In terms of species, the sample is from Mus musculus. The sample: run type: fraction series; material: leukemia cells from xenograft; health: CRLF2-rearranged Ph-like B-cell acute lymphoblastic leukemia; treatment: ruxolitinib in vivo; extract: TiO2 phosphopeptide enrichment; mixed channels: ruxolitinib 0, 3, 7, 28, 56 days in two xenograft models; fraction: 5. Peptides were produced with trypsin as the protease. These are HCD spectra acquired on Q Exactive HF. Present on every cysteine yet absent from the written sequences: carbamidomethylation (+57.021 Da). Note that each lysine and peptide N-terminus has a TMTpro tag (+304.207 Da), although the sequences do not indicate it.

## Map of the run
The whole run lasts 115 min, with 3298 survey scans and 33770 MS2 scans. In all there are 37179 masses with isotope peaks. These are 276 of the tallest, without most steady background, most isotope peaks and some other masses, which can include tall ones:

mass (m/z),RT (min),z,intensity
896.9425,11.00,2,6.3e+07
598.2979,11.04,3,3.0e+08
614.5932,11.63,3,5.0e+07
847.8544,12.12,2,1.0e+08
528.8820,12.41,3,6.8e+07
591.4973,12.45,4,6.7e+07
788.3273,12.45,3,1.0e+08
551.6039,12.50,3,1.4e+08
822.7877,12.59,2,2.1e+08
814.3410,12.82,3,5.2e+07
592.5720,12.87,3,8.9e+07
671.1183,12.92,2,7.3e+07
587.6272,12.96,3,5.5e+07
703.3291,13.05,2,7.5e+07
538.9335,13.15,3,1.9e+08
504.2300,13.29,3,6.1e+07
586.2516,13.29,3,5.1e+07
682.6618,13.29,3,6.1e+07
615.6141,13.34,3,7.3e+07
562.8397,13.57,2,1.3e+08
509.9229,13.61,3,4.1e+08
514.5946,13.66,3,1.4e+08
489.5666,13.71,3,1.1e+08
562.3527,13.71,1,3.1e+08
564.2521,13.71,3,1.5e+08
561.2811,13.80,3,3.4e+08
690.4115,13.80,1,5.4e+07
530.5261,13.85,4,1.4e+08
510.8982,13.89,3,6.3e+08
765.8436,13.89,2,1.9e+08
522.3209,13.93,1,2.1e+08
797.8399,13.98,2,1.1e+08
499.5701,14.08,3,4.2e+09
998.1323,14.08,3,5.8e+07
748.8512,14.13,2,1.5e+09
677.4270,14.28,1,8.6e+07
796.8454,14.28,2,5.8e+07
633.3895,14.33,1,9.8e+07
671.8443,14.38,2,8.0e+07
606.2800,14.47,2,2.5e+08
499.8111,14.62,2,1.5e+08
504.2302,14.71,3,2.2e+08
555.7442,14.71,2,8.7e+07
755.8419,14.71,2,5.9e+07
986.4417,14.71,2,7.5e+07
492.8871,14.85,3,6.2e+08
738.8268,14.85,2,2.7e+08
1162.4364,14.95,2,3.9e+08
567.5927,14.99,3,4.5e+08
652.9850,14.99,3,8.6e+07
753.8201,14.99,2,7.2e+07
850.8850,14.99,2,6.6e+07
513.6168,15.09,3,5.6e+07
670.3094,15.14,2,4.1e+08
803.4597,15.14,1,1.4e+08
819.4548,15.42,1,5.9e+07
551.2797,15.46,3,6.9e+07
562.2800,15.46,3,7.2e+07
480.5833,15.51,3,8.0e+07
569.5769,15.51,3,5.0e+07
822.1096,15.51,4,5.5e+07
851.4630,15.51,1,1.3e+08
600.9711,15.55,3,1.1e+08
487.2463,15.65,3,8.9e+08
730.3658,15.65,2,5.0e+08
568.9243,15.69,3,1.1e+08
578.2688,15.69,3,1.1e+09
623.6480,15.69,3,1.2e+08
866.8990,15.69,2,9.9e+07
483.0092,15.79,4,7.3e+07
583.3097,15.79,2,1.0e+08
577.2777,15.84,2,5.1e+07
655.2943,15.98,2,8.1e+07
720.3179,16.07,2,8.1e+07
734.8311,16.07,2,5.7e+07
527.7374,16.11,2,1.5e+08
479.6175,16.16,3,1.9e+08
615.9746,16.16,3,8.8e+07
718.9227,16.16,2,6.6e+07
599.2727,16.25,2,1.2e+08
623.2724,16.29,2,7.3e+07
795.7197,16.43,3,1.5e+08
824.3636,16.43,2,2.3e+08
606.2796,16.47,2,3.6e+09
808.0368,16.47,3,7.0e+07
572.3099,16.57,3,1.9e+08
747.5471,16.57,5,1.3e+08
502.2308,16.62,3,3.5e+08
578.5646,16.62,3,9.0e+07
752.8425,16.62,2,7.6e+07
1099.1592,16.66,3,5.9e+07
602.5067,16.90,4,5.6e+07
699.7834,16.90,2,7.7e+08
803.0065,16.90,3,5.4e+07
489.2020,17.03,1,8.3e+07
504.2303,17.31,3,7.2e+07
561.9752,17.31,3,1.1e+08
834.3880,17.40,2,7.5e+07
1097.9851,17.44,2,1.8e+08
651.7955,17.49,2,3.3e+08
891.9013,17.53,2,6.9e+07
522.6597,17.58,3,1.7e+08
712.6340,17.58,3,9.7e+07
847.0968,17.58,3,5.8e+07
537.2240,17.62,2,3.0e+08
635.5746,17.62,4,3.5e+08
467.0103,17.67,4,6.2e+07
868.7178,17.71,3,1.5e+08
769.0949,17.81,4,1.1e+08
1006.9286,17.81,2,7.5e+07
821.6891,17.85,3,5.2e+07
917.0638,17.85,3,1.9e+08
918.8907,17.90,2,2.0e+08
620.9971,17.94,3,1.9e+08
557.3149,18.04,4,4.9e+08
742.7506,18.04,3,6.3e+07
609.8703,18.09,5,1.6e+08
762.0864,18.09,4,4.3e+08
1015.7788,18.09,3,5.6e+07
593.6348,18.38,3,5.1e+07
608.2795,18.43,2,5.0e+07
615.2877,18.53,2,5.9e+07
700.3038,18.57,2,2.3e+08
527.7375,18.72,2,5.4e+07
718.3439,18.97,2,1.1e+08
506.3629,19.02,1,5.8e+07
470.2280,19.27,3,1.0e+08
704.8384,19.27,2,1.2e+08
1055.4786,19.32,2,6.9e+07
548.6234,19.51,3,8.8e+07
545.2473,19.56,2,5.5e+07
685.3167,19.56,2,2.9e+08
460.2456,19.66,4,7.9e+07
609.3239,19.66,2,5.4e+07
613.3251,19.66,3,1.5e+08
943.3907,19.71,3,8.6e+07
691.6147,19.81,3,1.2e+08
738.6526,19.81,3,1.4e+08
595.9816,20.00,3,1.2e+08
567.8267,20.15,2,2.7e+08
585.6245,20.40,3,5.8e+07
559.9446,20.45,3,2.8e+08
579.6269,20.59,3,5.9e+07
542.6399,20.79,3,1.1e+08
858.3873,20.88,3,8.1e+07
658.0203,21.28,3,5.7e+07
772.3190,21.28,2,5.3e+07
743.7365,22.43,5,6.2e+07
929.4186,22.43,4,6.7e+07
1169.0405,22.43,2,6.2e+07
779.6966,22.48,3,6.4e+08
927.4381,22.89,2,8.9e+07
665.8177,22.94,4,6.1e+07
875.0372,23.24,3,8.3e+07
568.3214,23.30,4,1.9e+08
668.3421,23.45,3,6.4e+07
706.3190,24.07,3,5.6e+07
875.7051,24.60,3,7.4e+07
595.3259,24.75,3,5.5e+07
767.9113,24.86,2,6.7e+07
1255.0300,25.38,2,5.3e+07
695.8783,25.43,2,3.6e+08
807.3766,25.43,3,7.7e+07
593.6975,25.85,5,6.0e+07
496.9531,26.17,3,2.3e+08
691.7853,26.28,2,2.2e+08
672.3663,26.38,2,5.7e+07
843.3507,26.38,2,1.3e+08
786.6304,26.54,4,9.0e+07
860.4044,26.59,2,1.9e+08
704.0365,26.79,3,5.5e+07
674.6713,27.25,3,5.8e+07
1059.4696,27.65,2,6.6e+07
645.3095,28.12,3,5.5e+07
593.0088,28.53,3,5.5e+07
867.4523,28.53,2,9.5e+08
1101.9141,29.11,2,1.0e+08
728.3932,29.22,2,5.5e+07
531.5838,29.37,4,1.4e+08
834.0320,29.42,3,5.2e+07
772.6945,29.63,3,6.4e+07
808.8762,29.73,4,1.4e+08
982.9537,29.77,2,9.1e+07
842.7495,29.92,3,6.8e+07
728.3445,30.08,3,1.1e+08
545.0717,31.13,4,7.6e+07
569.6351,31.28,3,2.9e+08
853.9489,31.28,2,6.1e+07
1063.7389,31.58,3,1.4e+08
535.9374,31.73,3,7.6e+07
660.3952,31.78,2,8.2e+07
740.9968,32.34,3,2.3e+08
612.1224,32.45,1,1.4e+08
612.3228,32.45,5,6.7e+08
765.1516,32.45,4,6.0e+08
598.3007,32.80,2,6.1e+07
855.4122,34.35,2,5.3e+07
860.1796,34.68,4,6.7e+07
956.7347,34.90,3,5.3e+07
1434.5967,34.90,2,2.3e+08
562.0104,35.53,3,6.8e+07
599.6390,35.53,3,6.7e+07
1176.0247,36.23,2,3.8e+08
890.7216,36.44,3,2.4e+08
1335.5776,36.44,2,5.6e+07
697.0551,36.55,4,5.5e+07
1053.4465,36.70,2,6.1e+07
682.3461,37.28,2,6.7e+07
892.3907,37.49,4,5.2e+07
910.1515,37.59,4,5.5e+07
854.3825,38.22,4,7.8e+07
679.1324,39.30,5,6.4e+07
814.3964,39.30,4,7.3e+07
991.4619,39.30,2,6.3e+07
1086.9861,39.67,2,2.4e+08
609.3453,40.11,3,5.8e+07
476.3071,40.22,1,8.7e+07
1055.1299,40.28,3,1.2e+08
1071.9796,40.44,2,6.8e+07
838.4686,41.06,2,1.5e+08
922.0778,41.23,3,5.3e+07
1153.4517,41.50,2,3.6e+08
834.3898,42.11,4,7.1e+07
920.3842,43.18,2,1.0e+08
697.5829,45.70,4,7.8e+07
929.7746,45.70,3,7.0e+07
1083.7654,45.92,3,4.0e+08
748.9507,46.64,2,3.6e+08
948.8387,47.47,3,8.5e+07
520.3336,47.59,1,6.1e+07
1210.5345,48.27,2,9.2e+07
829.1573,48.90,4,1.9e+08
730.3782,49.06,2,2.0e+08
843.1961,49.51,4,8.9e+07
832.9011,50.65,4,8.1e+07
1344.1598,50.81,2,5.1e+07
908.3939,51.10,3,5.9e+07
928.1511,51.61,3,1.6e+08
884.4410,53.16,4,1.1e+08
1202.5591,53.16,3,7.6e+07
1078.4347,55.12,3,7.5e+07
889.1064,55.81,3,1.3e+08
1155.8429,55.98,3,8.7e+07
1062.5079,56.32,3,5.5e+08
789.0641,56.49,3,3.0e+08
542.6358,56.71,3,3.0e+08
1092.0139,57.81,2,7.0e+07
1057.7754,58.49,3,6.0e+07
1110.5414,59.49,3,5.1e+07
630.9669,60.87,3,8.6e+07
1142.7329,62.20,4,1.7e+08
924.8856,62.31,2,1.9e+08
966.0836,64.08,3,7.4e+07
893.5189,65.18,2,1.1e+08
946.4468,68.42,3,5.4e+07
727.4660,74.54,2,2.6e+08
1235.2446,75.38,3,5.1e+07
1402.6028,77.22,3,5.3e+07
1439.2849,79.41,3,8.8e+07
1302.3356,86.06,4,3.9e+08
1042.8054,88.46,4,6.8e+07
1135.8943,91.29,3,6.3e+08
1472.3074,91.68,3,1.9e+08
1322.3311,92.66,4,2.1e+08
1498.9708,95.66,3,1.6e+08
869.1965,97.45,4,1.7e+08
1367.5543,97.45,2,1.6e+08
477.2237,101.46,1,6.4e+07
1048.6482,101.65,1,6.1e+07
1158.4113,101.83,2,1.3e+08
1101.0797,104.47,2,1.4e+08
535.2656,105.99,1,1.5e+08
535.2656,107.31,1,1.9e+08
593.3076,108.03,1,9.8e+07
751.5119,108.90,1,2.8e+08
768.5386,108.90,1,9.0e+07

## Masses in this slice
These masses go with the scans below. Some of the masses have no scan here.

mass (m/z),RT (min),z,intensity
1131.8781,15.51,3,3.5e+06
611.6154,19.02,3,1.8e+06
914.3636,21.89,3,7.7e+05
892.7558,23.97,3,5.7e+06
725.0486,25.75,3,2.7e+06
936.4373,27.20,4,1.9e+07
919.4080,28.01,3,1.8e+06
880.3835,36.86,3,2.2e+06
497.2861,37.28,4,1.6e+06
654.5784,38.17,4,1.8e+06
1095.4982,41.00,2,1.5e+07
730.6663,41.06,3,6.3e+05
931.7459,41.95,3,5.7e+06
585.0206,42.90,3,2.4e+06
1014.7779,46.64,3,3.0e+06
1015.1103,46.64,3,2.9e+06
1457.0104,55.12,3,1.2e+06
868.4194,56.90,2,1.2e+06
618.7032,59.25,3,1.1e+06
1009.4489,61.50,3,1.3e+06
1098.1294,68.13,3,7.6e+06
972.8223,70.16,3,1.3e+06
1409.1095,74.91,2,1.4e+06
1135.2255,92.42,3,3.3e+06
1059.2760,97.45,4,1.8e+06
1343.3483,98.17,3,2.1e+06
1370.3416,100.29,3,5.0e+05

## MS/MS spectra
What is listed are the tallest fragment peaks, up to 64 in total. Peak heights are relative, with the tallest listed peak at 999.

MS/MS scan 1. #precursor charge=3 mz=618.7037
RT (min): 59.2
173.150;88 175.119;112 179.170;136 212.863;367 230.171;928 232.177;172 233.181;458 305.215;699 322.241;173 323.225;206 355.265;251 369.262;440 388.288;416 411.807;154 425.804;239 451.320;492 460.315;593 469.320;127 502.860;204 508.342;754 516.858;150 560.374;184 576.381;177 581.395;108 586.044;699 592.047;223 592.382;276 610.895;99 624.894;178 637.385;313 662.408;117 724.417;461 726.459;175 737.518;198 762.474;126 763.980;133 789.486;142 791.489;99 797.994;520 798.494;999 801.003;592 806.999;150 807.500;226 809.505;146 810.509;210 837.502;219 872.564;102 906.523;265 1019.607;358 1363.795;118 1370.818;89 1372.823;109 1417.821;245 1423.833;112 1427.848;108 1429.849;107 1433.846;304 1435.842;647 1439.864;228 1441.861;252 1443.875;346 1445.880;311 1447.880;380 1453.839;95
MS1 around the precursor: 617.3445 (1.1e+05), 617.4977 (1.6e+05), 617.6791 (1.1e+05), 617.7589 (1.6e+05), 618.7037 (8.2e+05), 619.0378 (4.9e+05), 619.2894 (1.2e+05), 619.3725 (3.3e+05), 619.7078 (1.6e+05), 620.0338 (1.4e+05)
Sequence: KLS[+79.9663]LSEGK
Confidence in the match: 99%
Identified fragments: 305.22 [tag ion]; 369.26 [b1²⁺]; 425.80 [b2²⁺]; 451.32 [y1]; 460.32 [b3-H3PO4²⁺]; 508.34 [y2]; 516.86 [b4-H3PO4²⁺]; 560.37 [b5-H3PO4²⁺]; 586.04 [precursor-H3PO4³⁺]; 624.89 [b6-H3PO4²⁺]; 637.39 [y3]; 724.42 [y4]; 737.52 [b1]; 837.50 [y5]; 906.52 [y6-H3PO4]; 1019.61 [y7-H3PO4]

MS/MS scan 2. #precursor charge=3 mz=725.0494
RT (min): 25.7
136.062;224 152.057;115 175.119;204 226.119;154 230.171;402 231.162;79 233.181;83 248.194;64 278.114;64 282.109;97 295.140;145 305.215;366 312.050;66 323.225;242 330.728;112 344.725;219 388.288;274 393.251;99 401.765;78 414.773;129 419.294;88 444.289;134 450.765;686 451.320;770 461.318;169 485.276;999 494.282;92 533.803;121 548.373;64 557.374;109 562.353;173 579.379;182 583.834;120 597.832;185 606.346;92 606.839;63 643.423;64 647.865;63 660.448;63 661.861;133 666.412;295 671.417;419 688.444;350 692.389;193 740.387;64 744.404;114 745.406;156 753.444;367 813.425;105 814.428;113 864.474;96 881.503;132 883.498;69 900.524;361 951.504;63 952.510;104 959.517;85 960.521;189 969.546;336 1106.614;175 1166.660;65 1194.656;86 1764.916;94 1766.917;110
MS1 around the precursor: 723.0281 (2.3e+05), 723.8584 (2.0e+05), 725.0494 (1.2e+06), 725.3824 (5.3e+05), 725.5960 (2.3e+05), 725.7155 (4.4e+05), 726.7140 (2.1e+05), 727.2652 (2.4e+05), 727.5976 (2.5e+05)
Sequence: RLNPDS[+79.9663]PQQSSQK
Confidence in the match: 99%
Identified fragments: 226.12 [internal PQ]; 231.16 [b1²⁺]; 305.22 [tag ion]; 344.73 [b3²⁺]; 393.25 [b4²⁺]; 450.77 [b5²⁺]; 451.32 [y1]; 461.32 [b1]; 485.28 [b6-H3PO4²⁺]; 533.80 [b7-H3PO4²⁺]; 557.37 [b2-NH3]; 562.35 [y2-NH3]; 579.38 [y2]; 597.83 [b8-H3PO4²⁺]; 660.45 [a3]; 661.86 [b9-H3PO4²⁺]; 666.41 [y3]; 671.42 [b3-NH3]; 688.44 [b3]; 692.39 [precursor-H3PO4³⁺]; 753.44 [y4]; 864.47 [y5-NH3]; 881.50 [y5]; 883.50 [b5-NH3]; 900.52 [b5]; 969.55 [b6-H3PO4]; 1106.61 [y7]; 1194.66 [b8-H3PO4]

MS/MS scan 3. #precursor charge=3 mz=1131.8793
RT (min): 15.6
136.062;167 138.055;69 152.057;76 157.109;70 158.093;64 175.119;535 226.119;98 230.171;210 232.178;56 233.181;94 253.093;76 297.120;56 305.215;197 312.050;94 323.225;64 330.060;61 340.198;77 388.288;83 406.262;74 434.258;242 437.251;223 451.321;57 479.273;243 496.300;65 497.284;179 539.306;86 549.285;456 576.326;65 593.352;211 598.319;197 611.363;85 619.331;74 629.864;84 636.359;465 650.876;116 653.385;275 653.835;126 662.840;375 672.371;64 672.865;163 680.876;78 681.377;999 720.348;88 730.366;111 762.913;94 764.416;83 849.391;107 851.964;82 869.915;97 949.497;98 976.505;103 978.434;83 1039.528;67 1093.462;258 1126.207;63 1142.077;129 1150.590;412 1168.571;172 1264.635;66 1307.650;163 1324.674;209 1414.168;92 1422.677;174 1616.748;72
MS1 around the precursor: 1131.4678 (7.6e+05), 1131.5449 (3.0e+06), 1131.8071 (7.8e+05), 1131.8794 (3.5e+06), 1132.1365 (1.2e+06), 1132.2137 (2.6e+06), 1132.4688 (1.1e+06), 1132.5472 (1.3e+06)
Sequence: EDGNEEDKENQGDETQGQQPPQRR as its M+1 isotope
Confidence in the match: 90%
Identified fragments: 157.11 [y1-H2O]; 158.09 [y1-NH3]; 175.12 [y1]; 226.12 [internal QP]; 305.22 [tag ion]; 406.26 [a1]; 434.26 [b1]; 479.27 [internal PPQR]; 539.31 [y4-NH3]; 549.29 [b2]; 598.32 [y10²⁺]; 636.36 [y5-NH3]; 653.39 [y5]; 653.84 [y11-H2O²⁺]; 662.84 [y11²⁺]; 720.35 [b4]; 764.42 [y6-NH3]; 849.39 [b5]; 869.92 [y15²⁺]; 949.50 [y8-NH3]; 978.43 [b6]; 1093.46 [b7]; 1142.08 [y17-NH3²⁺]; 1150.59 [y17²⁺]; 1307.65 [y11-NH3]; 1324.67 [y11]; 1414.17 [y22-NH3²⁺]; 1422.68 [y22²⁺]

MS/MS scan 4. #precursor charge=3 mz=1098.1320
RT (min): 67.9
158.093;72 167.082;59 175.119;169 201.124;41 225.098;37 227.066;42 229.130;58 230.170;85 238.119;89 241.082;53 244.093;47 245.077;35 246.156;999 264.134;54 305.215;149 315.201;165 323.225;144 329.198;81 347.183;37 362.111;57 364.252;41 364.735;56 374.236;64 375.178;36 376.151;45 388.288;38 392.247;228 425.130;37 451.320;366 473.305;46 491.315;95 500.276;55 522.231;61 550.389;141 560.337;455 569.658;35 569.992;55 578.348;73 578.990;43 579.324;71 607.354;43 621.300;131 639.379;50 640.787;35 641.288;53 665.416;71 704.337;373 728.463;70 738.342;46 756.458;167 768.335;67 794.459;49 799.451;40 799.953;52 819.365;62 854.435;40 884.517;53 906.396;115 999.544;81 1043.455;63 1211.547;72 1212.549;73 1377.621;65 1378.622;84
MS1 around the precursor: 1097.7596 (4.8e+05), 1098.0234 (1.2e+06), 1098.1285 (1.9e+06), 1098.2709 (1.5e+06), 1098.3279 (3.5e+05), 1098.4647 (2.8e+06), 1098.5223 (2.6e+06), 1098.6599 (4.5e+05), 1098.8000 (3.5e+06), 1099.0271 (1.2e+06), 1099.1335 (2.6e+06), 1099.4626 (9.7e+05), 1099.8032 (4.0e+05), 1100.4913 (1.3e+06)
Sequence: SVS[+79.9663]PVQDLDDDTPPS[+79.9663]PAHSDM[+15.9949]PYDAR
Confidence in the match: 35%
Competing matches: SVS[+79.9663]PVQDLDDDTPPSPAHS[+79.9663]DM[+15.9949]PYDAR, 25%; SVS[+79.9663]PVQDLDDDT[+79.9663]PPSPAHSDM[+15.9949]PYDAR, 25%
The fragments leave the site open.
Identified fragments under the best match: 158.09 [y1-NH3]; 175.12 [y1]; 225.10 [internal HS]; 229.13 [y2-NH3]; 244.09 [internal QD]; 246.16 [y2]; 305.22 [tag ion]; 362.11 [internal PPS[+79.9663]]; 364.25 [a1]; 376.15 [internal PYD]; 392.25 [b1]; 473.31 [b2-H2O]; 491.32 [b2]; 560.34 [b3-H3PO4]; 621.30 [y5]; 704.34 [y6-CH4SO]; 756.46 [b5-H3PO4]; 768.34 [y6]; 819.37 [y7-CH4SO]; 854.44 [b5]; 884.52 [b6-H3PO4]; 906.40 [y8-CH4SO]; 999.54 [b7-H3PO4]; 1043.46 [y9-CH4SO]; 1211.55 [y11-CH4SO]; 1212.55 [y11-CH4SO iso1]

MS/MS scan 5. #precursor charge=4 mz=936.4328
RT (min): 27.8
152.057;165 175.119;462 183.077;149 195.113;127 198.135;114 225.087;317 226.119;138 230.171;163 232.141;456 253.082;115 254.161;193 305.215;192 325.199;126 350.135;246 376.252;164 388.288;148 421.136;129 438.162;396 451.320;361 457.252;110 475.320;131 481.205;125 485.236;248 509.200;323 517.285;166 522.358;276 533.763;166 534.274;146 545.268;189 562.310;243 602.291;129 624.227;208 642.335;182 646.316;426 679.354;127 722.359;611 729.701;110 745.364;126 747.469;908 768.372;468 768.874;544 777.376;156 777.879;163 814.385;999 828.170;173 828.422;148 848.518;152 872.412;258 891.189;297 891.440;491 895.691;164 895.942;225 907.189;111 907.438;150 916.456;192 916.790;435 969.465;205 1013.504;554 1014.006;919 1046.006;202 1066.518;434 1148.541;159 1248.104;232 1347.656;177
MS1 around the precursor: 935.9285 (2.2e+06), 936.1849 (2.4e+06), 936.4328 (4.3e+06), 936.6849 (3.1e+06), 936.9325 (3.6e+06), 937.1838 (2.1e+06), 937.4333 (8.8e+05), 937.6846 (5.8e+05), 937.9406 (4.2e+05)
Sequence: AVEEQGDDQDS[+79.9663]EKS[+79.9663]KPAGS[+79.9663]DGERR
Confidence in the match: 50%
Competing matches: something unlisted, 50%
Identified fragments: 175.12 [y1]; 305.22 [tag ion]; 376.25 [b1]; 475.32 [b2]; 517.29 [y4]; 1148.54 [b8]

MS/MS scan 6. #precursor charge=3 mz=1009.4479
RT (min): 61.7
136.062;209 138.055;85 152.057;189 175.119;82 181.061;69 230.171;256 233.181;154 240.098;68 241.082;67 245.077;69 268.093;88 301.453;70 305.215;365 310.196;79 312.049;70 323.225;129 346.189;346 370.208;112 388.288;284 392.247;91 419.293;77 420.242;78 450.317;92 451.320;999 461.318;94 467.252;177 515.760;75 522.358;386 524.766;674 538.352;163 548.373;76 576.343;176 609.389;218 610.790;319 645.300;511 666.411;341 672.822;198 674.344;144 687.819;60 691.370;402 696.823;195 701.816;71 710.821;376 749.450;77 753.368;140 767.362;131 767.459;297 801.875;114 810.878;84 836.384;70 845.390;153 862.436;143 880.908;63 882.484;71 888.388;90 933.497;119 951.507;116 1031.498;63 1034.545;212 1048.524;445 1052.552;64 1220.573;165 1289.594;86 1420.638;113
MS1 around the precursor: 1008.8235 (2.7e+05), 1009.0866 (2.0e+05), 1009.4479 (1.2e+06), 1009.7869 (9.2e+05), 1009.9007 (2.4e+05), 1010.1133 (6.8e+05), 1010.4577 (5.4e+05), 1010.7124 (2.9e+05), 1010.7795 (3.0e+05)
Sequence: RDDIEDGDS[+79.9663]MISSATS[+79.9663]DTGSAK
Confidence in the match: 80%
Competing matches: RDDIEDGDS[+79.9663]MISSAT[+79.9663]SDTGSAK, 10%
The fragments leave the site open.
Identified fragments under the best match: 245.08 [internal ED]; 305.22 [tag ion]; 346.19 [b3²⁺]; 451.32 [y1]; 461.32 [b1]; 467.25 [b5²⁺]; 515.76 [b6-H2O²⁺]; 522.36 [y2]; 524.77 [b6²⁺]; 576.34 [b2]; 609.39 [y3]; 610.79 [b8²⁺]; 645.30 [b9-H3PO4²⁺]; 666.41 [y4]; 674.34 [b3-NH3]; 691.37 [b3]; 710.82 [b10-H3PO4²⁺]; 749.45 [y5-H2O]; 767.36 [b11-H3PO4²⁺]; 767.46 [y5]; 810.88 [b12-H3PO4²⁺]; 882.48 [y6]; 933.50 [b5]; 951.51 [y7-H3PO4]; 1031.50 [b6-NH3]; 1048.52 [b6]; 1052.55 [y8-H3PO4]; 1220.57 [b8]; 1289.59 [b9-H3PO4]; 1420.64 [b10-H3PO4]

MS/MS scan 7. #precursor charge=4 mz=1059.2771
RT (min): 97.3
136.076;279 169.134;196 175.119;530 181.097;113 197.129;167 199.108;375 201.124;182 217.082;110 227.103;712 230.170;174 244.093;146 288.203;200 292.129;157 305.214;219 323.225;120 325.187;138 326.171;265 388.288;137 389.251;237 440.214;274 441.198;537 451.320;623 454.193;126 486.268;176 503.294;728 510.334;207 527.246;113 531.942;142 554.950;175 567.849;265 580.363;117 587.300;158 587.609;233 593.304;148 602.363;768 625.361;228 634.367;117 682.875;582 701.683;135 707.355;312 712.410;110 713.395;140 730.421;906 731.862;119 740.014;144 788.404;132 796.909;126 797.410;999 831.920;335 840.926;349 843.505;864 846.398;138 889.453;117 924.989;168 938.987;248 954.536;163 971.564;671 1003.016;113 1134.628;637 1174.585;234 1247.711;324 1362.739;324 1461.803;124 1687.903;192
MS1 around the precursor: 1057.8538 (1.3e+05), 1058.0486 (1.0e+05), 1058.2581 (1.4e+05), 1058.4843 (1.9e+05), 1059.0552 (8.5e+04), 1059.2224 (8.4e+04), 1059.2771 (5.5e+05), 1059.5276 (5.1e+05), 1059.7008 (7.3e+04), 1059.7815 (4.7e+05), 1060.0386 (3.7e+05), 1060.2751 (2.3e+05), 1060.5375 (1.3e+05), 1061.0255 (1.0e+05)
Sequence: RKGS[+79.9663]DDDGGDSPVQDIDTPEVDLYQLQVNTLR
Confidence in the match: 99%
Identified fragments: 136.08 [imm. Y]; 169.13 [internal PV-CO]; 175.12 [y1]; 181.10 [internal TP-H2O]; 197.13 [internal PV]; 199.11 [internal TP]; 217.08 [internal DT]; 227.10 [internal PE]; 244.09 [internal QD]; 288.20 [y2]; 292.13 [internal YQ]; 305.21 [tag ion]; 325.19 [internal PVQ]; 326.17 [internal PEV]; 389.25 [y3]; 440.21 [internal PVQD]; 441.20 [internal PEVD]; 486.27 [y4-NH3]; 503.29 [y4]; 510.33 [b4-H3PO4²⁺]; 567.85 [b5-H3PO4²⁺]; 602.36 [y5]; 625.36 [b6-H3PO4²⁺]; 682.88 [b7-H3PO4²⁺]; 712.41 [y6-H2O]; 713.40 [y6-NH3]; 730.42 [y6]; 731.86 [b7²⁺]; 740.01 [b15³⁺]; 797.41 [b10-H3PO4²⁺]; 840.93 [b11-H3PO4²⁺]; 843.51 [y7]; 846.40 [b10²⁺]; 889.45 [b12-H3PO4²⁺]; 938.99 [b13-H3PO4²⁺]; 954.54 [y8-NH3]; 971.56 [y8]; 1003.02 [b14-H3PO4²⁺]; 1134.63 [y9]; 1174.59 [b17-H3PO4²⁺]; 1247.71 [y10]; 1362.74 [y11]; 1461.80 [y12]; 1687.90 [y14]

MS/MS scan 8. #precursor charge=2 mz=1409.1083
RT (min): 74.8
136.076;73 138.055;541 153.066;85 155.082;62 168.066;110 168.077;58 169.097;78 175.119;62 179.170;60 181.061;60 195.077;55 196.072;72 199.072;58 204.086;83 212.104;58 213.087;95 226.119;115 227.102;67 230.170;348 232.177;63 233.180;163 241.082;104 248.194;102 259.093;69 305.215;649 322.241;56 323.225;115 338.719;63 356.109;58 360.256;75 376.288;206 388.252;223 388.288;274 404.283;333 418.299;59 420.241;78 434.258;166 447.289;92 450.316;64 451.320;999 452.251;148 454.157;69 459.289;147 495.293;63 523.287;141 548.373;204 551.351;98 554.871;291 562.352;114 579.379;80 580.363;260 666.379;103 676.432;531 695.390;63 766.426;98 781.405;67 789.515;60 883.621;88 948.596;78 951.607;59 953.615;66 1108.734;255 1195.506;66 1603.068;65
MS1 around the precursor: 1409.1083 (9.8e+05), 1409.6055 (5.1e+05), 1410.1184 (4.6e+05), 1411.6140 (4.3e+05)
Sequence: VFDDDS[+79.9663]DDIEEEEEADEK
Confidence in the match: 95%
Identified fragments: 305.22 [tag ion]; 376.29 [a1]; 404.28 [b1]; 451.32 [y1]; 551.35 [b2]; 562.35 [y2-H2O]; 580.36 [y2]; 666.38 [b3]; 695.39 [y3]; 766.43 [y4]; 781.41 [b4]; 1195.51 [b8-H3PO4]

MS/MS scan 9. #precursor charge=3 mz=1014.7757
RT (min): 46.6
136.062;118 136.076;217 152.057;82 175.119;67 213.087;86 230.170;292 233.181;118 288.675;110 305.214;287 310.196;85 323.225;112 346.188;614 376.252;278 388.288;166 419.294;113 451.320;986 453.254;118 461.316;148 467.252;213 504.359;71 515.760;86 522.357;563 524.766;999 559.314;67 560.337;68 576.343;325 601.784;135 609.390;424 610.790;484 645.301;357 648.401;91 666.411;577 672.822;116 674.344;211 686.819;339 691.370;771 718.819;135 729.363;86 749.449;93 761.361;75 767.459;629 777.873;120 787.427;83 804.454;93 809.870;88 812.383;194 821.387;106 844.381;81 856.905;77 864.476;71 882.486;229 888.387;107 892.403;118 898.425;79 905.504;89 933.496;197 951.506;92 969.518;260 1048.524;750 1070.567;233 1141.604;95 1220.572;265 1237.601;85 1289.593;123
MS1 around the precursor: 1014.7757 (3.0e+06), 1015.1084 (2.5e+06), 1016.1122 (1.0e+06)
Sequence: RDDIEDGDS[+79.9663]M[+15.9949]ISS[+79.9663]ATSDTGSAK
Confidence in the match: 55%
Competing matches: RDDIEDGDS[+79.9663]M[+15.9949]IS[+79.9663]SATSDTGSAK, 40%
The fragments leave the site open.
Identified fragments under the best match: 288.68 [b2²⁺]; 305.21 [tag ion]; 346.19 [b3²⁺]; 451.32 [y1]; 461.32 [b1]; 467.25 [b5²⁺]; 515.76 [b6-H2O²⁺]; 522.36 [y2]; 524.77 [b6²⁺]; 559.31 [b2-NH3]; 576.34 [b2]; 601.78 [b8-H2O²⁺]; 609.39 [y3]; 610.79 [b8²⁺]; 645.30 [b9-H3PO4²⁺]; 648.40 [y4-H2O]; 666.41 [y4]; 674.34 [b3-NH3]; 691.37 [b3]; 718.82 [b10-H3PO4²⁺]; 749.45 [y5-H2O]; 767.46 [y5]; 787.43 [b4-NH3]; 804.45 [b4]; 864.48 [y6-H2O]; 882.49 [y6]; 905.50 [a5]; 933.50 [b5]; 951.51 [y7-H2O]; 969.52 [y7]; 1048.52 [b6]; 1070.57 [y8]; 1141.60 [y9]; 1220.57 [b8]; 1289.59 [b9-H3PO4]

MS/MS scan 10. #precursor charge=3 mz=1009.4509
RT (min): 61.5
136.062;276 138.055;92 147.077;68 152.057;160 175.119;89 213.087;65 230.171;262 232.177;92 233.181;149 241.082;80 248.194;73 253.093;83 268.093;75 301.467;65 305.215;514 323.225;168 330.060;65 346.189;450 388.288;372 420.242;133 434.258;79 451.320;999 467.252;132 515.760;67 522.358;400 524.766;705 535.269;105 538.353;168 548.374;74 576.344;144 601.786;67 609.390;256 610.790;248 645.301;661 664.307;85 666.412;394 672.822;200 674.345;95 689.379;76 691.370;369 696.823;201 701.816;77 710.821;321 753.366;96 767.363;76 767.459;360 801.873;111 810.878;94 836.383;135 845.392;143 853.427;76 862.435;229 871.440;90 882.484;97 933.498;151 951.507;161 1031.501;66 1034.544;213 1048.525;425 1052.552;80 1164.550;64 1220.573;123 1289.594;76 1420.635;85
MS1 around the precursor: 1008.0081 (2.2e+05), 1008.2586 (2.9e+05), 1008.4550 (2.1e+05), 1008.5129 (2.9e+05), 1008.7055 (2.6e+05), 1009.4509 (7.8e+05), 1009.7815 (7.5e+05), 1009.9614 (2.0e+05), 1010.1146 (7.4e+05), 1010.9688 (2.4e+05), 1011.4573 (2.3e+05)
Sequence: RDDIEDGDS[+79.9663]MISSATS[+79.9663]DTGSAK
Confidence in the match: 90%
Competing matches: RDDIEDGDS[+79.9663]MISSAT[+79.9663]SDTGSAK, 5%
The fragments leave the site open.
Identified fragments under the best match: 305.22 [tag ion]; 346.19 [b3²⁺]; 451.32 [y1]; 467.25 [b5²⁺]; 515.76 [b6-H2O²⁺]; 522.36 [y2]; 524.77 [b6²⁺]; 576.34 [b2]; 601.79 [b8-H2O²⁺]; 609.39 [y3]; 610.79 [b8²⁺]; 645.30 [b9-H3PO4²⁺]; 666.41 [y4]; 674.35 [b3-NH3]; 691.37 [b3]; 710.82 [b10-H3PO4²⁺]; 767.36 [b11-H3PO4²⁺]; 767.46 [y5]; 810.88 [b12-H3PO4²⁺]; 882.48 [y6]; 933.50 [b5]; 951.51 [y7-H3PO4]; 1031.50 [b6-NH3]; 1048.53 [b6]; 1052.55 [y8-H3PO4]; 1220.57 [b8]; 1289.59 [b9-H3PO4]; 1420.64 [b10-H3PO4]

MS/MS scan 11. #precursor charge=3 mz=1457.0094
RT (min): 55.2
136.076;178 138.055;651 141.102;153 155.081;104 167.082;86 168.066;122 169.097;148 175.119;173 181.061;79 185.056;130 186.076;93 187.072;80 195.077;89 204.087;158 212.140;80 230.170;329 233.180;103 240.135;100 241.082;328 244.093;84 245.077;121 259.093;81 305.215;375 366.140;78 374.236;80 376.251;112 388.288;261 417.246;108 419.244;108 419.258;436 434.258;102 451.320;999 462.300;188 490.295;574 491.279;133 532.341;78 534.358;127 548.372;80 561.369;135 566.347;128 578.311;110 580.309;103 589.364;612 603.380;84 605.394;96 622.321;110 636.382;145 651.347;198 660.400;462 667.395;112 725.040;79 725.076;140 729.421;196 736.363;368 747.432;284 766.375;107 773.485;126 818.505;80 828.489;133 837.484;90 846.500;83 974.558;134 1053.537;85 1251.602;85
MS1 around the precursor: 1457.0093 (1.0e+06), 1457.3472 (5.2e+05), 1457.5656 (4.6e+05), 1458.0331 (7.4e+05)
Sequence: NAVASVQN[+0.9840]GPGGGT[+79.9663]S[+79.9663]SSSIGNASKSDESGAEETDK
Confidence in the match: 20%
Competing matches: NAVASVQNGPGGGTS[+79.9663]SSSIGNASKSDES[+79.9663]GAEETDK as its M+1 isotope, 5%; NAVASVQNGPGGGTSSSSIGNASKS[+79.9663]DES[+79.9663]GAEETDK as its M+1 isotope, 5%; NAVASVQNGPGGGTSSSSIGNAS[+79.9663]KSDES[+79.9663]GAEETDK as its M+1 isotope, 5%; something unlisted, 65%
Identified fragments under the best match: 155.08 [internal GP]; 241.08 [internal EE-H2O]; 244.09 [internal QN[+0.9840]]; 245.08 [internal DE]; 259.09 [internal EE]; 305.22 [tag ion]; 419.26 [b1]; 451.32 [y1]; 462.30 [a2]; 490.30 [b2]; 561.37 [a3]; 566.35 [y2]; 589.36 [b3]; 660.40 [b4]; 667.40 [y3]; 729.42 [b5-H2O]; 747.43 [b5]; 818.51 [a6]; 828.49 [b6-H2O]; 846.50 [b6]; 974.56 [b7]; 1053.54 [y7]; 1251.60 [y9-H2O]

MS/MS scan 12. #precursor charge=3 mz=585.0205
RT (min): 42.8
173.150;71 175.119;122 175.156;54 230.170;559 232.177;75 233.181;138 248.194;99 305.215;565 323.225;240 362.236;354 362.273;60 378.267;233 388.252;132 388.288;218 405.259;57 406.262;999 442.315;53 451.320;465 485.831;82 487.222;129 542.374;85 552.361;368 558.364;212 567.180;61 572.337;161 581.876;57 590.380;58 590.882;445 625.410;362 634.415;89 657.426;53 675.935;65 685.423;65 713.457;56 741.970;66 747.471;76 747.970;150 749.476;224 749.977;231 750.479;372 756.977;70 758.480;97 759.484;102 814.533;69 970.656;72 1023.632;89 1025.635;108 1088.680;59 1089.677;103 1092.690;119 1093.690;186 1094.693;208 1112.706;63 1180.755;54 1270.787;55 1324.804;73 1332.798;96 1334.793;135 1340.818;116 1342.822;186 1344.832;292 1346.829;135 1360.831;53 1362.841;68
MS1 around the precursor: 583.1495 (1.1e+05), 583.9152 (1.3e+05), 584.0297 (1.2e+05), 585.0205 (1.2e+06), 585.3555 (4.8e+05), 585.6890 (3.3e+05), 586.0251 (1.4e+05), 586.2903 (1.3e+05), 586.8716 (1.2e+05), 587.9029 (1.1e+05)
Sequence: TPS[+79.9663]ISKK
Confidence in the match: 98%
Identified fragments: 305.22 [tag ion]; 378.27 [a1]; 406.26 [b1]; 442.32 [y2²⁺]; 451.32 [y1]; 485.83 [y3²⁺]; 542.37 [y4²⁺]; 552.36 [precursor-H3PO4³⁺]; 572.34 [b3-H3PO4]; 625.41 [y6-H3PO4²⁺]; 685.42 [b4-H3PO4]; 970.66 [y3]

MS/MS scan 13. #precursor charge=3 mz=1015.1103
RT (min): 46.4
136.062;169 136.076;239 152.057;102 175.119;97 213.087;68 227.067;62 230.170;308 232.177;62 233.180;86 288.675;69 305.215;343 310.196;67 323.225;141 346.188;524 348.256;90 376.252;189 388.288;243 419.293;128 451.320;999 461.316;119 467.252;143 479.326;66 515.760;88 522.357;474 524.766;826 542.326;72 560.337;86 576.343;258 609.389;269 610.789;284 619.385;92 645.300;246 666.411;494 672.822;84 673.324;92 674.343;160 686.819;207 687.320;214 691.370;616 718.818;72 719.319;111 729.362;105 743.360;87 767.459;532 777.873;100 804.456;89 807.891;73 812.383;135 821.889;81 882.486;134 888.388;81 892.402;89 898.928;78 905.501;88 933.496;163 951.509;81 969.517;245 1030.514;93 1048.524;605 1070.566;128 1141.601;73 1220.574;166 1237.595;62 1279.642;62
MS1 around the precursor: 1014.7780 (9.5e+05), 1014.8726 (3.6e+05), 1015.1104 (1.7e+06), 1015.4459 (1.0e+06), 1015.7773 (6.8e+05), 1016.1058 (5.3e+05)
Sequence: RDDIEDGDS[+79.9663]M[+15.9949]ISS[+79.9663]ATSDTGSAK as its M+1 isotope
Confidence in the match: 55%
Competing matches: RDDIEDGDS[+79.9663]M[+15.9949]IS[+79.9663]SATSDTGSAK as its M+1 isotope, 45%
The fragments leave the site open.
Identified fragments under the best match: 288.68 [b2²⁺]; 305.22 [tag ion]; 346.19 [b3²⁺]; 451.32 [y1]; 461.32 [b1]; 467.25 [b5²⁺]; 515.76 [b6-H2O²⁺]; 522.36 [y2]; 524.77 [b6²⁺]; 576.34 [b2]; 609.39 [y3]; 610.79 [b8²⁺]; 645.30 [b9-H3PO4²⁺]; 666.41 [y4]; 674.34 [b3-NH3]; 691.37 [b3]; 718.82 [b10-H3PO4²⁺]; 719.32 [b10-H3PO4²⁺ iso1]; 767.46 [y5]; 804.46 [b4]; 882.49 [y6]; 905.50 [a5]; 933.50 [b5]; 951.51 [y7-H2O]; 969.52 [y7]; 1030.51 [b6-H2O]; 1048.52 [b6]; 1070.57 [y8]; 1141.60 [y9]; 1220.57 [b8]

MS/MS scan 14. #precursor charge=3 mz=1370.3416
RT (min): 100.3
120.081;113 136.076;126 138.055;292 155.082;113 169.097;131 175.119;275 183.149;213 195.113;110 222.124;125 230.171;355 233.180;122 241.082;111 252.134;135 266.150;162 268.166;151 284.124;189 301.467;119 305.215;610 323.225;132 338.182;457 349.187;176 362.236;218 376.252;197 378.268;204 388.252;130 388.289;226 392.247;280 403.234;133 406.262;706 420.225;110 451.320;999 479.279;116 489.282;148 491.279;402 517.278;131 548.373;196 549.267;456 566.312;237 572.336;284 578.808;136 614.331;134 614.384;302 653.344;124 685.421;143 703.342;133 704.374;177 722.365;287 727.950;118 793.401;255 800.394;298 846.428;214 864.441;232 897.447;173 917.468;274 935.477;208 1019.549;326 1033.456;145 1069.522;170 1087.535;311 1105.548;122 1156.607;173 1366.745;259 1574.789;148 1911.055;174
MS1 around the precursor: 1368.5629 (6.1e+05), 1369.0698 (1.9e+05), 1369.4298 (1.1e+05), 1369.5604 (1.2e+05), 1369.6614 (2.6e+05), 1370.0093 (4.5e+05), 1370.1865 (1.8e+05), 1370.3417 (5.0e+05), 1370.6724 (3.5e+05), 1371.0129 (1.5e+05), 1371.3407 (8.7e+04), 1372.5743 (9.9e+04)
Sequence: SSSSS[+79.9663]AAAST[+79.9663]PPPGPPAPADPLGYLPLHGGYQYK as its M+2 isotope
Confidence in the match: 60%
Competing matches: SSSSS[+79.9663]AAASTPPPGPPAPADPLGY[+79.9663]LPLHGGYQYK as its M+2 isotope, 15%; SSSSS[+79.9663]AAAS[+79.9663]TPPPGPPAPADPLGYLPLHGGYQYK as its M+2 isotope, 10%; something unlisted, 15%
The fragments leave the site open.
Identified fragments under the best match: 136.08 [imm. Y]; 252.13 [internal PPG]; 266.15 [internal PPA]; 268.17 [internal PLG]; 284.12 [internal PAD]; 305.22 [tag ion]; 349.19 [internal PPPG]; 392.25 [b1]; 420.23 [internal PGPPA]; 451.32 [y1]; 479.28 [b2]; 517.28 [internal PPGPPA]; 549.27 [internal PPAPAD]; 566.31 [b3]; 578.81 [y7²⁺]; 614.38 [y2]; 653.34 [b4]; 722.37 [b5-H3PO4]; 793.40 [b6-H3PO4]; 864.44 [b7-H3PO4]; 935.48 [b8-H3PO4]; 1019.55 [y6]; 1033.46 [b8]; 1156.61 [y7]; 1366.75 [y9]

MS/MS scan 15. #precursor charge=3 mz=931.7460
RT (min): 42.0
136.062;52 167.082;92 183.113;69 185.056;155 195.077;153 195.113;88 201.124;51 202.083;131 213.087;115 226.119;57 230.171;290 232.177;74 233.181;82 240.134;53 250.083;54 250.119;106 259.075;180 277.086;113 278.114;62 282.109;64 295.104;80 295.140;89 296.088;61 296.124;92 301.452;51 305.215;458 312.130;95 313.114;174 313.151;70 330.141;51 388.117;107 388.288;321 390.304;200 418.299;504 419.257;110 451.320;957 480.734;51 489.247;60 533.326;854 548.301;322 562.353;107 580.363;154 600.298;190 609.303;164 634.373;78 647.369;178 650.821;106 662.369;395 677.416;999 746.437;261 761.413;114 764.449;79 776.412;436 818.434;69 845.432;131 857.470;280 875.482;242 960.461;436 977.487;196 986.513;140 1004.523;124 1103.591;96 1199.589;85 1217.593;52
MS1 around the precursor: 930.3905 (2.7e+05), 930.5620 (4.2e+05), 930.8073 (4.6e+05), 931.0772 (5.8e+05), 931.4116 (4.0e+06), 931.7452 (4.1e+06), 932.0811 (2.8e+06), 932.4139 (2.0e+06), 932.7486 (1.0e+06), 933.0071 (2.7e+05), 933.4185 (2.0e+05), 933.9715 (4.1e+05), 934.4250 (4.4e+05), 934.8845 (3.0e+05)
Sequence: NEVNGT[+79.9663]SEDIKSEGDTQS[+79.9663]N as its M+1 isotope
Confidence in the match: 25%
Competing matches: NEVNGTS[+79.9663]EDIKSEGDTQS[+79.9663]N as its M+1 isotope, 20%; NEVNGTSEDIKS[+79.9663]EGDTQS[+79.9663]N as its M+1 isotope, 5%; something unlisted, 50%
The fragments leave the site open.
Identified fragments under the best match: 202.08 [y2-H3PO4]; 305.22 [tag ion]; 330.14 [y3-H3PO4]; 419.26 [b1]; 548.30 [b2]; 647.37 [b3]; 761.41 [b4]; 818.43 [b5]

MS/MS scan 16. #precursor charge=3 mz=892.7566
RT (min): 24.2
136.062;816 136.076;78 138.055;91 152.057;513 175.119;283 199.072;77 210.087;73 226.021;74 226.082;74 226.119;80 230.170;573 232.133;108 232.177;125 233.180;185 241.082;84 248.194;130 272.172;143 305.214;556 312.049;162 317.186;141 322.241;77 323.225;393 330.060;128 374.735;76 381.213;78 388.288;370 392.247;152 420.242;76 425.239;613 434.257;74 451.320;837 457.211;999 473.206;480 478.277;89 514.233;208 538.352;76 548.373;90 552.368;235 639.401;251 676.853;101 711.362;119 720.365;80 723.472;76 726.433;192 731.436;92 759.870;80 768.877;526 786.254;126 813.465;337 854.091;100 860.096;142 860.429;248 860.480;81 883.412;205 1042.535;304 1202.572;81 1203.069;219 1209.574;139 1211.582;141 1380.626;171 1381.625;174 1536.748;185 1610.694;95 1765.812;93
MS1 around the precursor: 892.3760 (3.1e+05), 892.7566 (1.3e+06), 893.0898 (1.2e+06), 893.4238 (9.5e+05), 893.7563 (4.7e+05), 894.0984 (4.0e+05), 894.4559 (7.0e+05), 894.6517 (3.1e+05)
Sequence: SSLRETTGSES[+79.9663]DGGDSSSTK
Confidence in the match: 85%
Competing matches: SSLRETTGS[+79.9663]ESDGGDSSSTK, 5%
The fragments leave the site open.
Identified fragments under the best match: 305.21 [tag ion]; 374.74 [b4²⁺]; 392.25 [b1]; 451.32 [y1]; 552.37 [y2]; 639.40 [y3]; 676.85 [b10²⁺]; 711.36 [b11-H3PO4²⁺]; 726.43 [y4]; 731.44 [b4-NH3]; 768.88 [b12-H3PO4²⁺]; 813.47 [y5]; 860.10 [precursor-H3PO4³⁺]; 860.43 [precursor-H3PO4³⁺ iso1]; 860.48 [b5-NH3]; 883.41 [b15-H3PO4²⁺]; 1042.54 [y8]; 1536.75 [b12-H3PO4]; 1765.81 [b15-H3PO4]

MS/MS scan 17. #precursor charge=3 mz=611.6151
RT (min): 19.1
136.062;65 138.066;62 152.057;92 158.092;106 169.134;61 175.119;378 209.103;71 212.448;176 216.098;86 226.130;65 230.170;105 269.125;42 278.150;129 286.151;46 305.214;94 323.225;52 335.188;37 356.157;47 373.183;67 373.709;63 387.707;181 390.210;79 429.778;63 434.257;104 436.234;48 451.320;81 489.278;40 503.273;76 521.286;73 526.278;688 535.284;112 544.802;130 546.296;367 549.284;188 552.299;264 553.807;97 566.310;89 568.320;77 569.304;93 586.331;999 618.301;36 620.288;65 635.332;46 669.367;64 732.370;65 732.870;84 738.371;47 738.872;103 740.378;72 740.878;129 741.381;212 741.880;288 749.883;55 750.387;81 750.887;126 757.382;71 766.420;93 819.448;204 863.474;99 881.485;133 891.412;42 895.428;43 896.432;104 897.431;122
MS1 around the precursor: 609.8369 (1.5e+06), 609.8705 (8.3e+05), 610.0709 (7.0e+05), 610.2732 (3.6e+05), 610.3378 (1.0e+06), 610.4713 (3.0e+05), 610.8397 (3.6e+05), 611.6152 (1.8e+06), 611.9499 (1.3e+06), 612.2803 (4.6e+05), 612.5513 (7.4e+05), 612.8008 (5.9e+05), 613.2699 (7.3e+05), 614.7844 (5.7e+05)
Sequence: EDS[+79.9663]RPPT[+79.9663]PVSQR
Confidence in the match: 99%
Identified fragments: 158.09 [y1-NH3]; 175.12 [y1]; 286.15 [y2-NH3]; 305.21 [tag ion]; 335.19 [y6-H3PO4²⁺]; 373.18 [y3-NH3]; 387.71 [b4-H3PO4²⁺]; 390.21 [y3]; 434.26 [b1]; 436.23 [b5-H3PO4²⁺]; 489.28 [y4]; 521.29 [a2]; 549.28 [b2]; 568.32 [y5-H2O]; 569.30 [y5-NH3]; 586.33 [y5]; 618.30 [b3-H3PO4]; 669.37 [y6-H3PO4]; 766.42 [y7-H3PO4]; 863.47 [y8-H3PO4]

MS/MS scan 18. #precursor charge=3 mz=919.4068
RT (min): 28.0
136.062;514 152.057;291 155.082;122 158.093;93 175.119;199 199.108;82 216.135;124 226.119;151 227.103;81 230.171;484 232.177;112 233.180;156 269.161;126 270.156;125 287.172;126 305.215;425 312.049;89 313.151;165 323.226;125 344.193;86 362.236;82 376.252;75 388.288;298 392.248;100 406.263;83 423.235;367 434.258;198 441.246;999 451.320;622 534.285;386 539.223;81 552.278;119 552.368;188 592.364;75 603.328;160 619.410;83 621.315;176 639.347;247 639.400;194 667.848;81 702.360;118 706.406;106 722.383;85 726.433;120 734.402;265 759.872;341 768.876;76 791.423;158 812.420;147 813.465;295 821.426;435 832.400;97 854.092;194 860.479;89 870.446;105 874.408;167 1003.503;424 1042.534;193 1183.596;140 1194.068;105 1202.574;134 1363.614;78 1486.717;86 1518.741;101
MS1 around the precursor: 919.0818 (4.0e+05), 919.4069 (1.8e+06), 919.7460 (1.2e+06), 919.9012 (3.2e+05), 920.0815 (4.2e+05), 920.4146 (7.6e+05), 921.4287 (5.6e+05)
Relative to scan 16, the neutral mass is about 79.95 Da heavier. Recurring here: that scan's b1, y1, y2, y3, y4, y5 and y8.
Sequence: SSLRETTGS[+79.9663]ES[+79.9663]DGGDSSSTK
Confidence in the match: 55%
Competing matches: SSLRETT[+79.9663]GSES[+79.9663]DGGDSSSTK, 20%; SSLRET[+79.9663]TGSES[+79.9663]DGGDSSSTK, 15%
The fragments leave the site open.
Identified fragments under the best match: 305.22 [tag ion]; 392.25 [b1]; 451.32 [y1]; 552.37 [y2]; 592.36 [b3]; 603.33 [b9-H3PO4²⁺]; 639.40 [y3]; 667.85 [b10-H3PO4²⁺]; 726.43 [y4]; 813.47 [y5]; 860.48 [b5-NH3]; 1042.53 [y8]

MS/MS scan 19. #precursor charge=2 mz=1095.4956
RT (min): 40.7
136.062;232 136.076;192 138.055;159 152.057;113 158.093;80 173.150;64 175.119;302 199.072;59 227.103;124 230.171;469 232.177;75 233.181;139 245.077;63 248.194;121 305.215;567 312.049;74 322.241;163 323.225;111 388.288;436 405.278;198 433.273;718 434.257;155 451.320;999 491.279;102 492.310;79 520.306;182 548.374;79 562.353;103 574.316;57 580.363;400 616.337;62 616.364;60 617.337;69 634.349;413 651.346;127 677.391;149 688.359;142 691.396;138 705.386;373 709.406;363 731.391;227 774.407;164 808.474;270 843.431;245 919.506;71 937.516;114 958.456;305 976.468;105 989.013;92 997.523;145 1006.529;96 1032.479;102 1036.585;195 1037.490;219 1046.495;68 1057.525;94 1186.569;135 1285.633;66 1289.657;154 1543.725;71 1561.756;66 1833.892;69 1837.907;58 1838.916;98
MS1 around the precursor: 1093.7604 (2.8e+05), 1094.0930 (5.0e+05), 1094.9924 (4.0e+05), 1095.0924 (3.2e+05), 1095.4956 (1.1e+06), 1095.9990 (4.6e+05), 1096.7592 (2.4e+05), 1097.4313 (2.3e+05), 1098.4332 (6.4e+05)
Sequence: QSNAS[+79.9663]S[+79.9663]DVEVEEK
Confidence in the match: 99%
Identified fragments: 305.22 [tag ion]; 405.28 [a1]; 433.27 [b1]; 451.32 [y1]; 492.31 [a2]; 520.31 [b2]; 562.35 [y2-H2O]; 580.36 [y2]; 616.34 [b3-H2O]; 634.35 [b3]; 677.39 [a4]; 688.36 [b4-NH3]; 691.40 [y3-H2O]; 705.39 [b4]; 709.41 [y3]; 774.41 [b5-H3PO4]; 808.47 [y4]; 919.51 [y5-H2O]; 937.52 [y5]; 1036.59 [y6]

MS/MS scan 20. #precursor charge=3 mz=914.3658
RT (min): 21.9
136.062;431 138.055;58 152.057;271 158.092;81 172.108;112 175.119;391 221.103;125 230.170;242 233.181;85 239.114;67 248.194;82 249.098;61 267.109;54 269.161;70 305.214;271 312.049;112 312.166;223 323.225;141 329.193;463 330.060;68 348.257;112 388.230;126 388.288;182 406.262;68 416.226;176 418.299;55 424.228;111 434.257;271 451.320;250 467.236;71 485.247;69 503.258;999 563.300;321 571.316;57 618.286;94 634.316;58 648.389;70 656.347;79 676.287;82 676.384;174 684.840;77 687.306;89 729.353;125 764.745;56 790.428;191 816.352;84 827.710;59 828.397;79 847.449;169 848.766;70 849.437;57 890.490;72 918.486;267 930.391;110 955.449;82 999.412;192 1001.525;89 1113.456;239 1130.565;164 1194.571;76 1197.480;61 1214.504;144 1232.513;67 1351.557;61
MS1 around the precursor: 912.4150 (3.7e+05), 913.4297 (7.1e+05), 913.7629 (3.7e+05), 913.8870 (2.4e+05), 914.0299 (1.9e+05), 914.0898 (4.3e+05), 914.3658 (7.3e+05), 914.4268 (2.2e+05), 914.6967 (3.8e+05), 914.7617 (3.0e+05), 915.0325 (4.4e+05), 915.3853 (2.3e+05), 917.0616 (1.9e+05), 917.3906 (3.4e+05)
Sequence: EELNGAM[+15.9949]EHTNS[+79.9663]NES[+79.9663]DSSPGR
Confidence in the match: 50%
Competing matches: EELNGAM[+15.9949]EHT[+79.9663]NSNES[+79.9663]DSSPGR, 50%
The fragments leave the site open.
Identified fragments under the best match: 158.09 [y1-NH3]; 175.12 [y1]; 221.10 [internal HT-H2O]; 239.11 [internal HT]; 249.10 [internal EH-H2O]; 267.11 [internal EH]; 305.21 [tag ion]; 312.17 [y3-NH3]; 329.19 [y3]; 406.26 [a1]; 416.23 [y4]; 434.26 [b1]; 485.25 [y5-H2O]; 503.26 [y5]; 563.30 [b2]; 618.29 [y6]; 648.39 [a3]; 676.38 [b3]; 687.31 [y7-H3PO4]; 790.43 [b4]; 816.35 [y8-H3PO4]; 847.45 [b5]; 890.49 [a6]; 918.49 [b6]; 930.39 [y9-H3PO4]; 1001.53 [b7-CH4SO]; 1130.57 [b8-CH4SO]; 1194.57 [b8]

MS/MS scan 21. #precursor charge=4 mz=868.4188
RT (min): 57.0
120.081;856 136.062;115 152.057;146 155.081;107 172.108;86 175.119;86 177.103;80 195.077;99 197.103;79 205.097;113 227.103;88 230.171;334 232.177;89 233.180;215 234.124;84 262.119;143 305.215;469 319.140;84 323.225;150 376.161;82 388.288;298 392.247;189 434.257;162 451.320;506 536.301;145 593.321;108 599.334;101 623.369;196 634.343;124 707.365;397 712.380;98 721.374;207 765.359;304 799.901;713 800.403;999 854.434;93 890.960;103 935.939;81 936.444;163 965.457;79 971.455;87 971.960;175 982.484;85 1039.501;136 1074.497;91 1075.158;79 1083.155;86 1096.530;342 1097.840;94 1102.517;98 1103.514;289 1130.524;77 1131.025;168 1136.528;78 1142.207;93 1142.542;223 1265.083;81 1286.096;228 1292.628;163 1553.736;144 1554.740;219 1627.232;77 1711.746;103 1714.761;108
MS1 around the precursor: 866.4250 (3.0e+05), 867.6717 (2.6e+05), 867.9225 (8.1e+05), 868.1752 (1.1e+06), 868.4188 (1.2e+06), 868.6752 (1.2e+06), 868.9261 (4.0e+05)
Sequence: SSGGGAATT[+79.9663]PRHS[+79.9663]PTLPEPGGLS[+79.9663]LELPLAR
Confidence in the match: 10%
Competing matches: SSGGGAAT[+79.9663]TPRHS[+79.9663]PTLPEPGGLS[+79.9663]LELPLAR, 10%; SSGGGAAT[+79.9663]T[+79.9663]PRHS[+79.9663]PTLPEPGGLSLELPLAR, 10%; SSGGGAATT[+79.9663]PRHS[+79.9663]PT[+79.9663]LPEPGGLSLELPLAR, 5%; something unlisted, 65%
The fragments leave the site open.
Identified fragments under the best match: 175.12 [y1]; 305.22 [tag ion]; 392.25 [b1]; 536.30 [b3]; 593.32 [b4]; 707.37 [y13-H2O²⁺]; 721.37 [b6]

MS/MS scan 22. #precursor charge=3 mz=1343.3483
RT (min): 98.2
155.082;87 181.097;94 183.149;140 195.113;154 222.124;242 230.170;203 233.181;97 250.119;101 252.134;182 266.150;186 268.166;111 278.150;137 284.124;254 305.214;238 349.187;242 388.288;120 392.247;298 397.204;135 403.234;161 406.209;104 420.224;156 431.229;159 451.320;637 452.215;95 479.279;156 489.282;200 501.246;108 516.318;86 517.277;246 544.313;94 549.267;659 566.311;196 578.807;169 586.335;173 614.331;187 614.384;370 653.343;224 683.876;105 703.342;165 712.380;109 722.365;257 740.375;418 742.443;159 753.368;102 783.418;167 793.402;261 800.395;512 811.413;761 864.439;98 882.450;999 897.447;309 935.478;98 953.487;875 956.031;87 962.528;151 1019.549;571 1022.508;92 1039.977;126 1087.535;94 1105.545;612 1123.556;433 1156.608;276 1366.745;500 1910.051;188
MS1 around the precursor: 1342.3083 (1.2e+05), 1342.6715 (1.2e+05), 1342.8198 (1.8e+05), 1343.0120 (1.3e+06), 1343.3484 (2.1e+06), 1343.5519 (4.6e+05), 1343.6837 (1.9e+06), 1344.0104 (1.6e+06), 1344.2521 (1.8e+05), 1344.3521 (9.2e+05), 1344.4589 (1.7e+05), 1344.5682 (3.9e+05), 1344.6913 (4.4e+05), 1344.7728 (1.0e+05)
Sequence: SSSSSAAAST[+79.9663]PPPGPPAPADPLGYLPLHGGYQYK as its M+1 isotope
Confidence in the match: 60%
Competing matches: SSSSSAAAS[+79.9663]TPPPGPPAPADPLGYLPLHGGYQYK as its M+1 isotope, 35%
The fragments leave the site open.
Identified fragments under the best match: 155.08 [internal PG]; 195.11 [internal PP]; 252.13 [internal PPG]; 266.15 [internal PPA]; 268.17 [internal PLG]; 284.12 [internal PAD]; 305.21 [tag ion]; 349.19 [internal PPPG]; 392.25 [b1]; 420.22 [internal PGPPA]; 431.23 [internal PLGY]; 451.32 [y1]; 452.22 [internal PAPAD]; 479.28 [b2]; 517.28 [internal PPGPPA]; 544.31 [internal PLGYL]; 549.27 [internal PPAPAD]; 566.31 [b3]; 578.81 [y7²⁺]; 614.38 [y2]; 653.34 [b4]; 683.88 [y9²⁺]; 712.38 [a5]; 722.37 [b5-H2O]; 740.38 [b5]; 742.44 [y3]; 783.42 [a6]; 793.40 [b6-H2O]; 811.41 [b6]; 864.44 [b7-H2O]; 882.45 [b7]; 935.48 [b8-H2O]; 953.49 [b8]; 962.53 [y5]; 1019.55 [y6]; 1022.51 [b9-H2O]; 1123.56 [b10-H3PO4]; 1156.61 [y7]; 1366.75 [y9]; 1910.05 [y14]

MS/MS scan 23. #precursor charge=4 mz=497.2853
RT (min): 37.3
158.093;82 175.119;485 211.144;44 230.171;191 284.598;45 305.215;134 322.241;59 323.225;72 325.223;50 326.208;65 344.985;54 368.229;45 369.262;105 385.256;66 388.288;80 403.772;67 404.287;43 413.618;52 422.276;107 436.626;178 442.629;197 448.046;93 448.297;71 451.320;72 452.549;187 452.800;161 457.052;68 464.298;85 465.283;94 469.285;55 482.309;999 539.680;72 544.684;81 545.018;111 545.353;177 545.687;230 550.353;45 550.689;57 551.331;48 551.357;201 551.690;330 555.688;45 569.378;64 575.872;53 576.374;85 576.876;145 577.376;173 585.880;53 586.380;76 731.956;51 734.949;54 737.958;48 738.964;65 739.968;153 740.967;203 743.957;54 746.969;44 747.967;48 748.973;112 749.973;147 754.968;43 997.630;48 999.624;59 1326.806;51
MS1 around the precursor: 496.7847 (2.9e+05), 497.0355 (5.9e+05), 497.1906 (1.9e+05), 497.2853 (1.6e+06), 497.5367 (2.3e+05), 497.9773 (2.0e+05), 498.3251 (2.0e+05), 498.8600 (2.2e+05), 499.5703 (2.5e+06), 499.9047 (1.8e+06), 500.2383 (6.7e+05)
Sequence: KS[+79.9663]KS[+79.9663]PPLR as its M+1 isotope
Confidence in the match: 99%
Identified fragments: 158.09 [y1-NH3]; 175.12 [y1]; 305.22 [tag ion]; 368.23 [y3-NH3]; 369.26 [b1²⁺]; 385.26 [y3]; 403.77 [b2-H3PO4²⁺]; 464.30 [y4-H2O]; 465.28 [y4-NH3]; 482.31 [y4]; 551.33 [y5-H3PO4]

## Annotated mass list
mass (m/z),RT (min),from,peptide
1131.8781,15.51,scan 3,EDGNEEDKENQGDETQGQQPPQRR as its M+1 isotope
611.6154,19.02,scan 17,EDS[+79.9663]RPPT[+79.9663]PVSQR
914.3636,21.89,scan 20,EELNGAM[+15.9949]EHTNS[+79.9663]NES[+79.9663]DSSPGR (site uncertain)
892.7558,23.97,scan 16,SSLRETTGSES[+79.9663]DGGDSSSTK (site uncertain)
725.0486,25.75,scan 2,RLNPDS[+79.9663]PQQSSQK
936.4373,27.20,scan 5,AVEEQGDDQDS[+79.9663]EKS[+79.9663]KPAGS[+79.9663]DGERR (uncertain)
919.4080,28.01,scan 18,SSLRETTGS[+79.9663]ES[+79.9663]DGGDSSSTK (site uncertain)
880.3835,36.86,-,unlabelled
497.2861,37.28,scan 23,KS[+79.9663]KS[+79.9663]PPLR as its M+1 isotope
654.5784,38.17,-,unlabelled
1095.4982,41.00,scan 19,QSNAS[+79.9663]S[+79.9663]DVEVEEK
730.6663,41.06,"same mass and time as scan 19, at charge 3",QSNAS[+79.9663]S[+79.9663]DVEVEEK
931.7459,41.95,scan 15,NEVNGT[+79.9663]SEDIKSEGDTQS[+79.9663]N as its M+1 isotope (only a guess)
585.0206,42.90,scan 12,TPS[+79.9663]ISKK
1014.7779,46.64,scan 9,RDDIEDGDS[+79.9663]M[+15.9949]ISS[+79.9663]ATSDTGSAK (site uncertain)
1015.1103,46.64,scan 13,RDDIEDGDS[+79.9663]M[+15.9949]ISS[+79.9663]ATSDTGSAK as its M+1 isotope (site uncertain)
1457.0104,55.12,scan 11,NAVASVQN[+0.9840]GPGGGT[+79.9663]S[+79.9663]SSSIGNASKSDESGAEETDK (only a guess)
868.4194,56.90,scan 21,SSGGGAATT[+79.9663]PRHS[+79.9663]PTLPEPGGLS[+79.9663]LELPLAR (only a guess)
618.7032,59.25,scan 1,KLS[+79.9663]LSEGK
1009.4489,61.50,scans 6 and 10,RDDIEDGDS[+79.9663]MISSATS[+79.9663]DTGSAK (site uncertain)
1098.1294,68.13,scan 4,SVS[+79.9663]PVQDLDDDTPPS[+79.9663]PAHSDM[+15.9949]PYDAR (site uncertain)
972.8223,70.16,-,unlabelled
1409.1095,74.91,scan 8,VFDDDS[+79.9663]DDIEEEEEADEK
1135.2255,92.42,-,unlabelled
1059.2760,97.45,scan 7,RKGS[+79.9663]DDDGGDSPVQDIDTPEVDLYQLQVNTLR
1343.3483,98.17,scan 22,SSSSSAAAST[+79.9663]PPPGPPAPADPLGYLPLHGGYQYK as its M+1 isotope (site uncertain)
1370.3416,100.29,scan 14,SSSSS[+79.9663]AAAST[+79.9663]PPPGPPAPADPLGYLPLHGGYQYK as its M+2 isotope (site uncertain)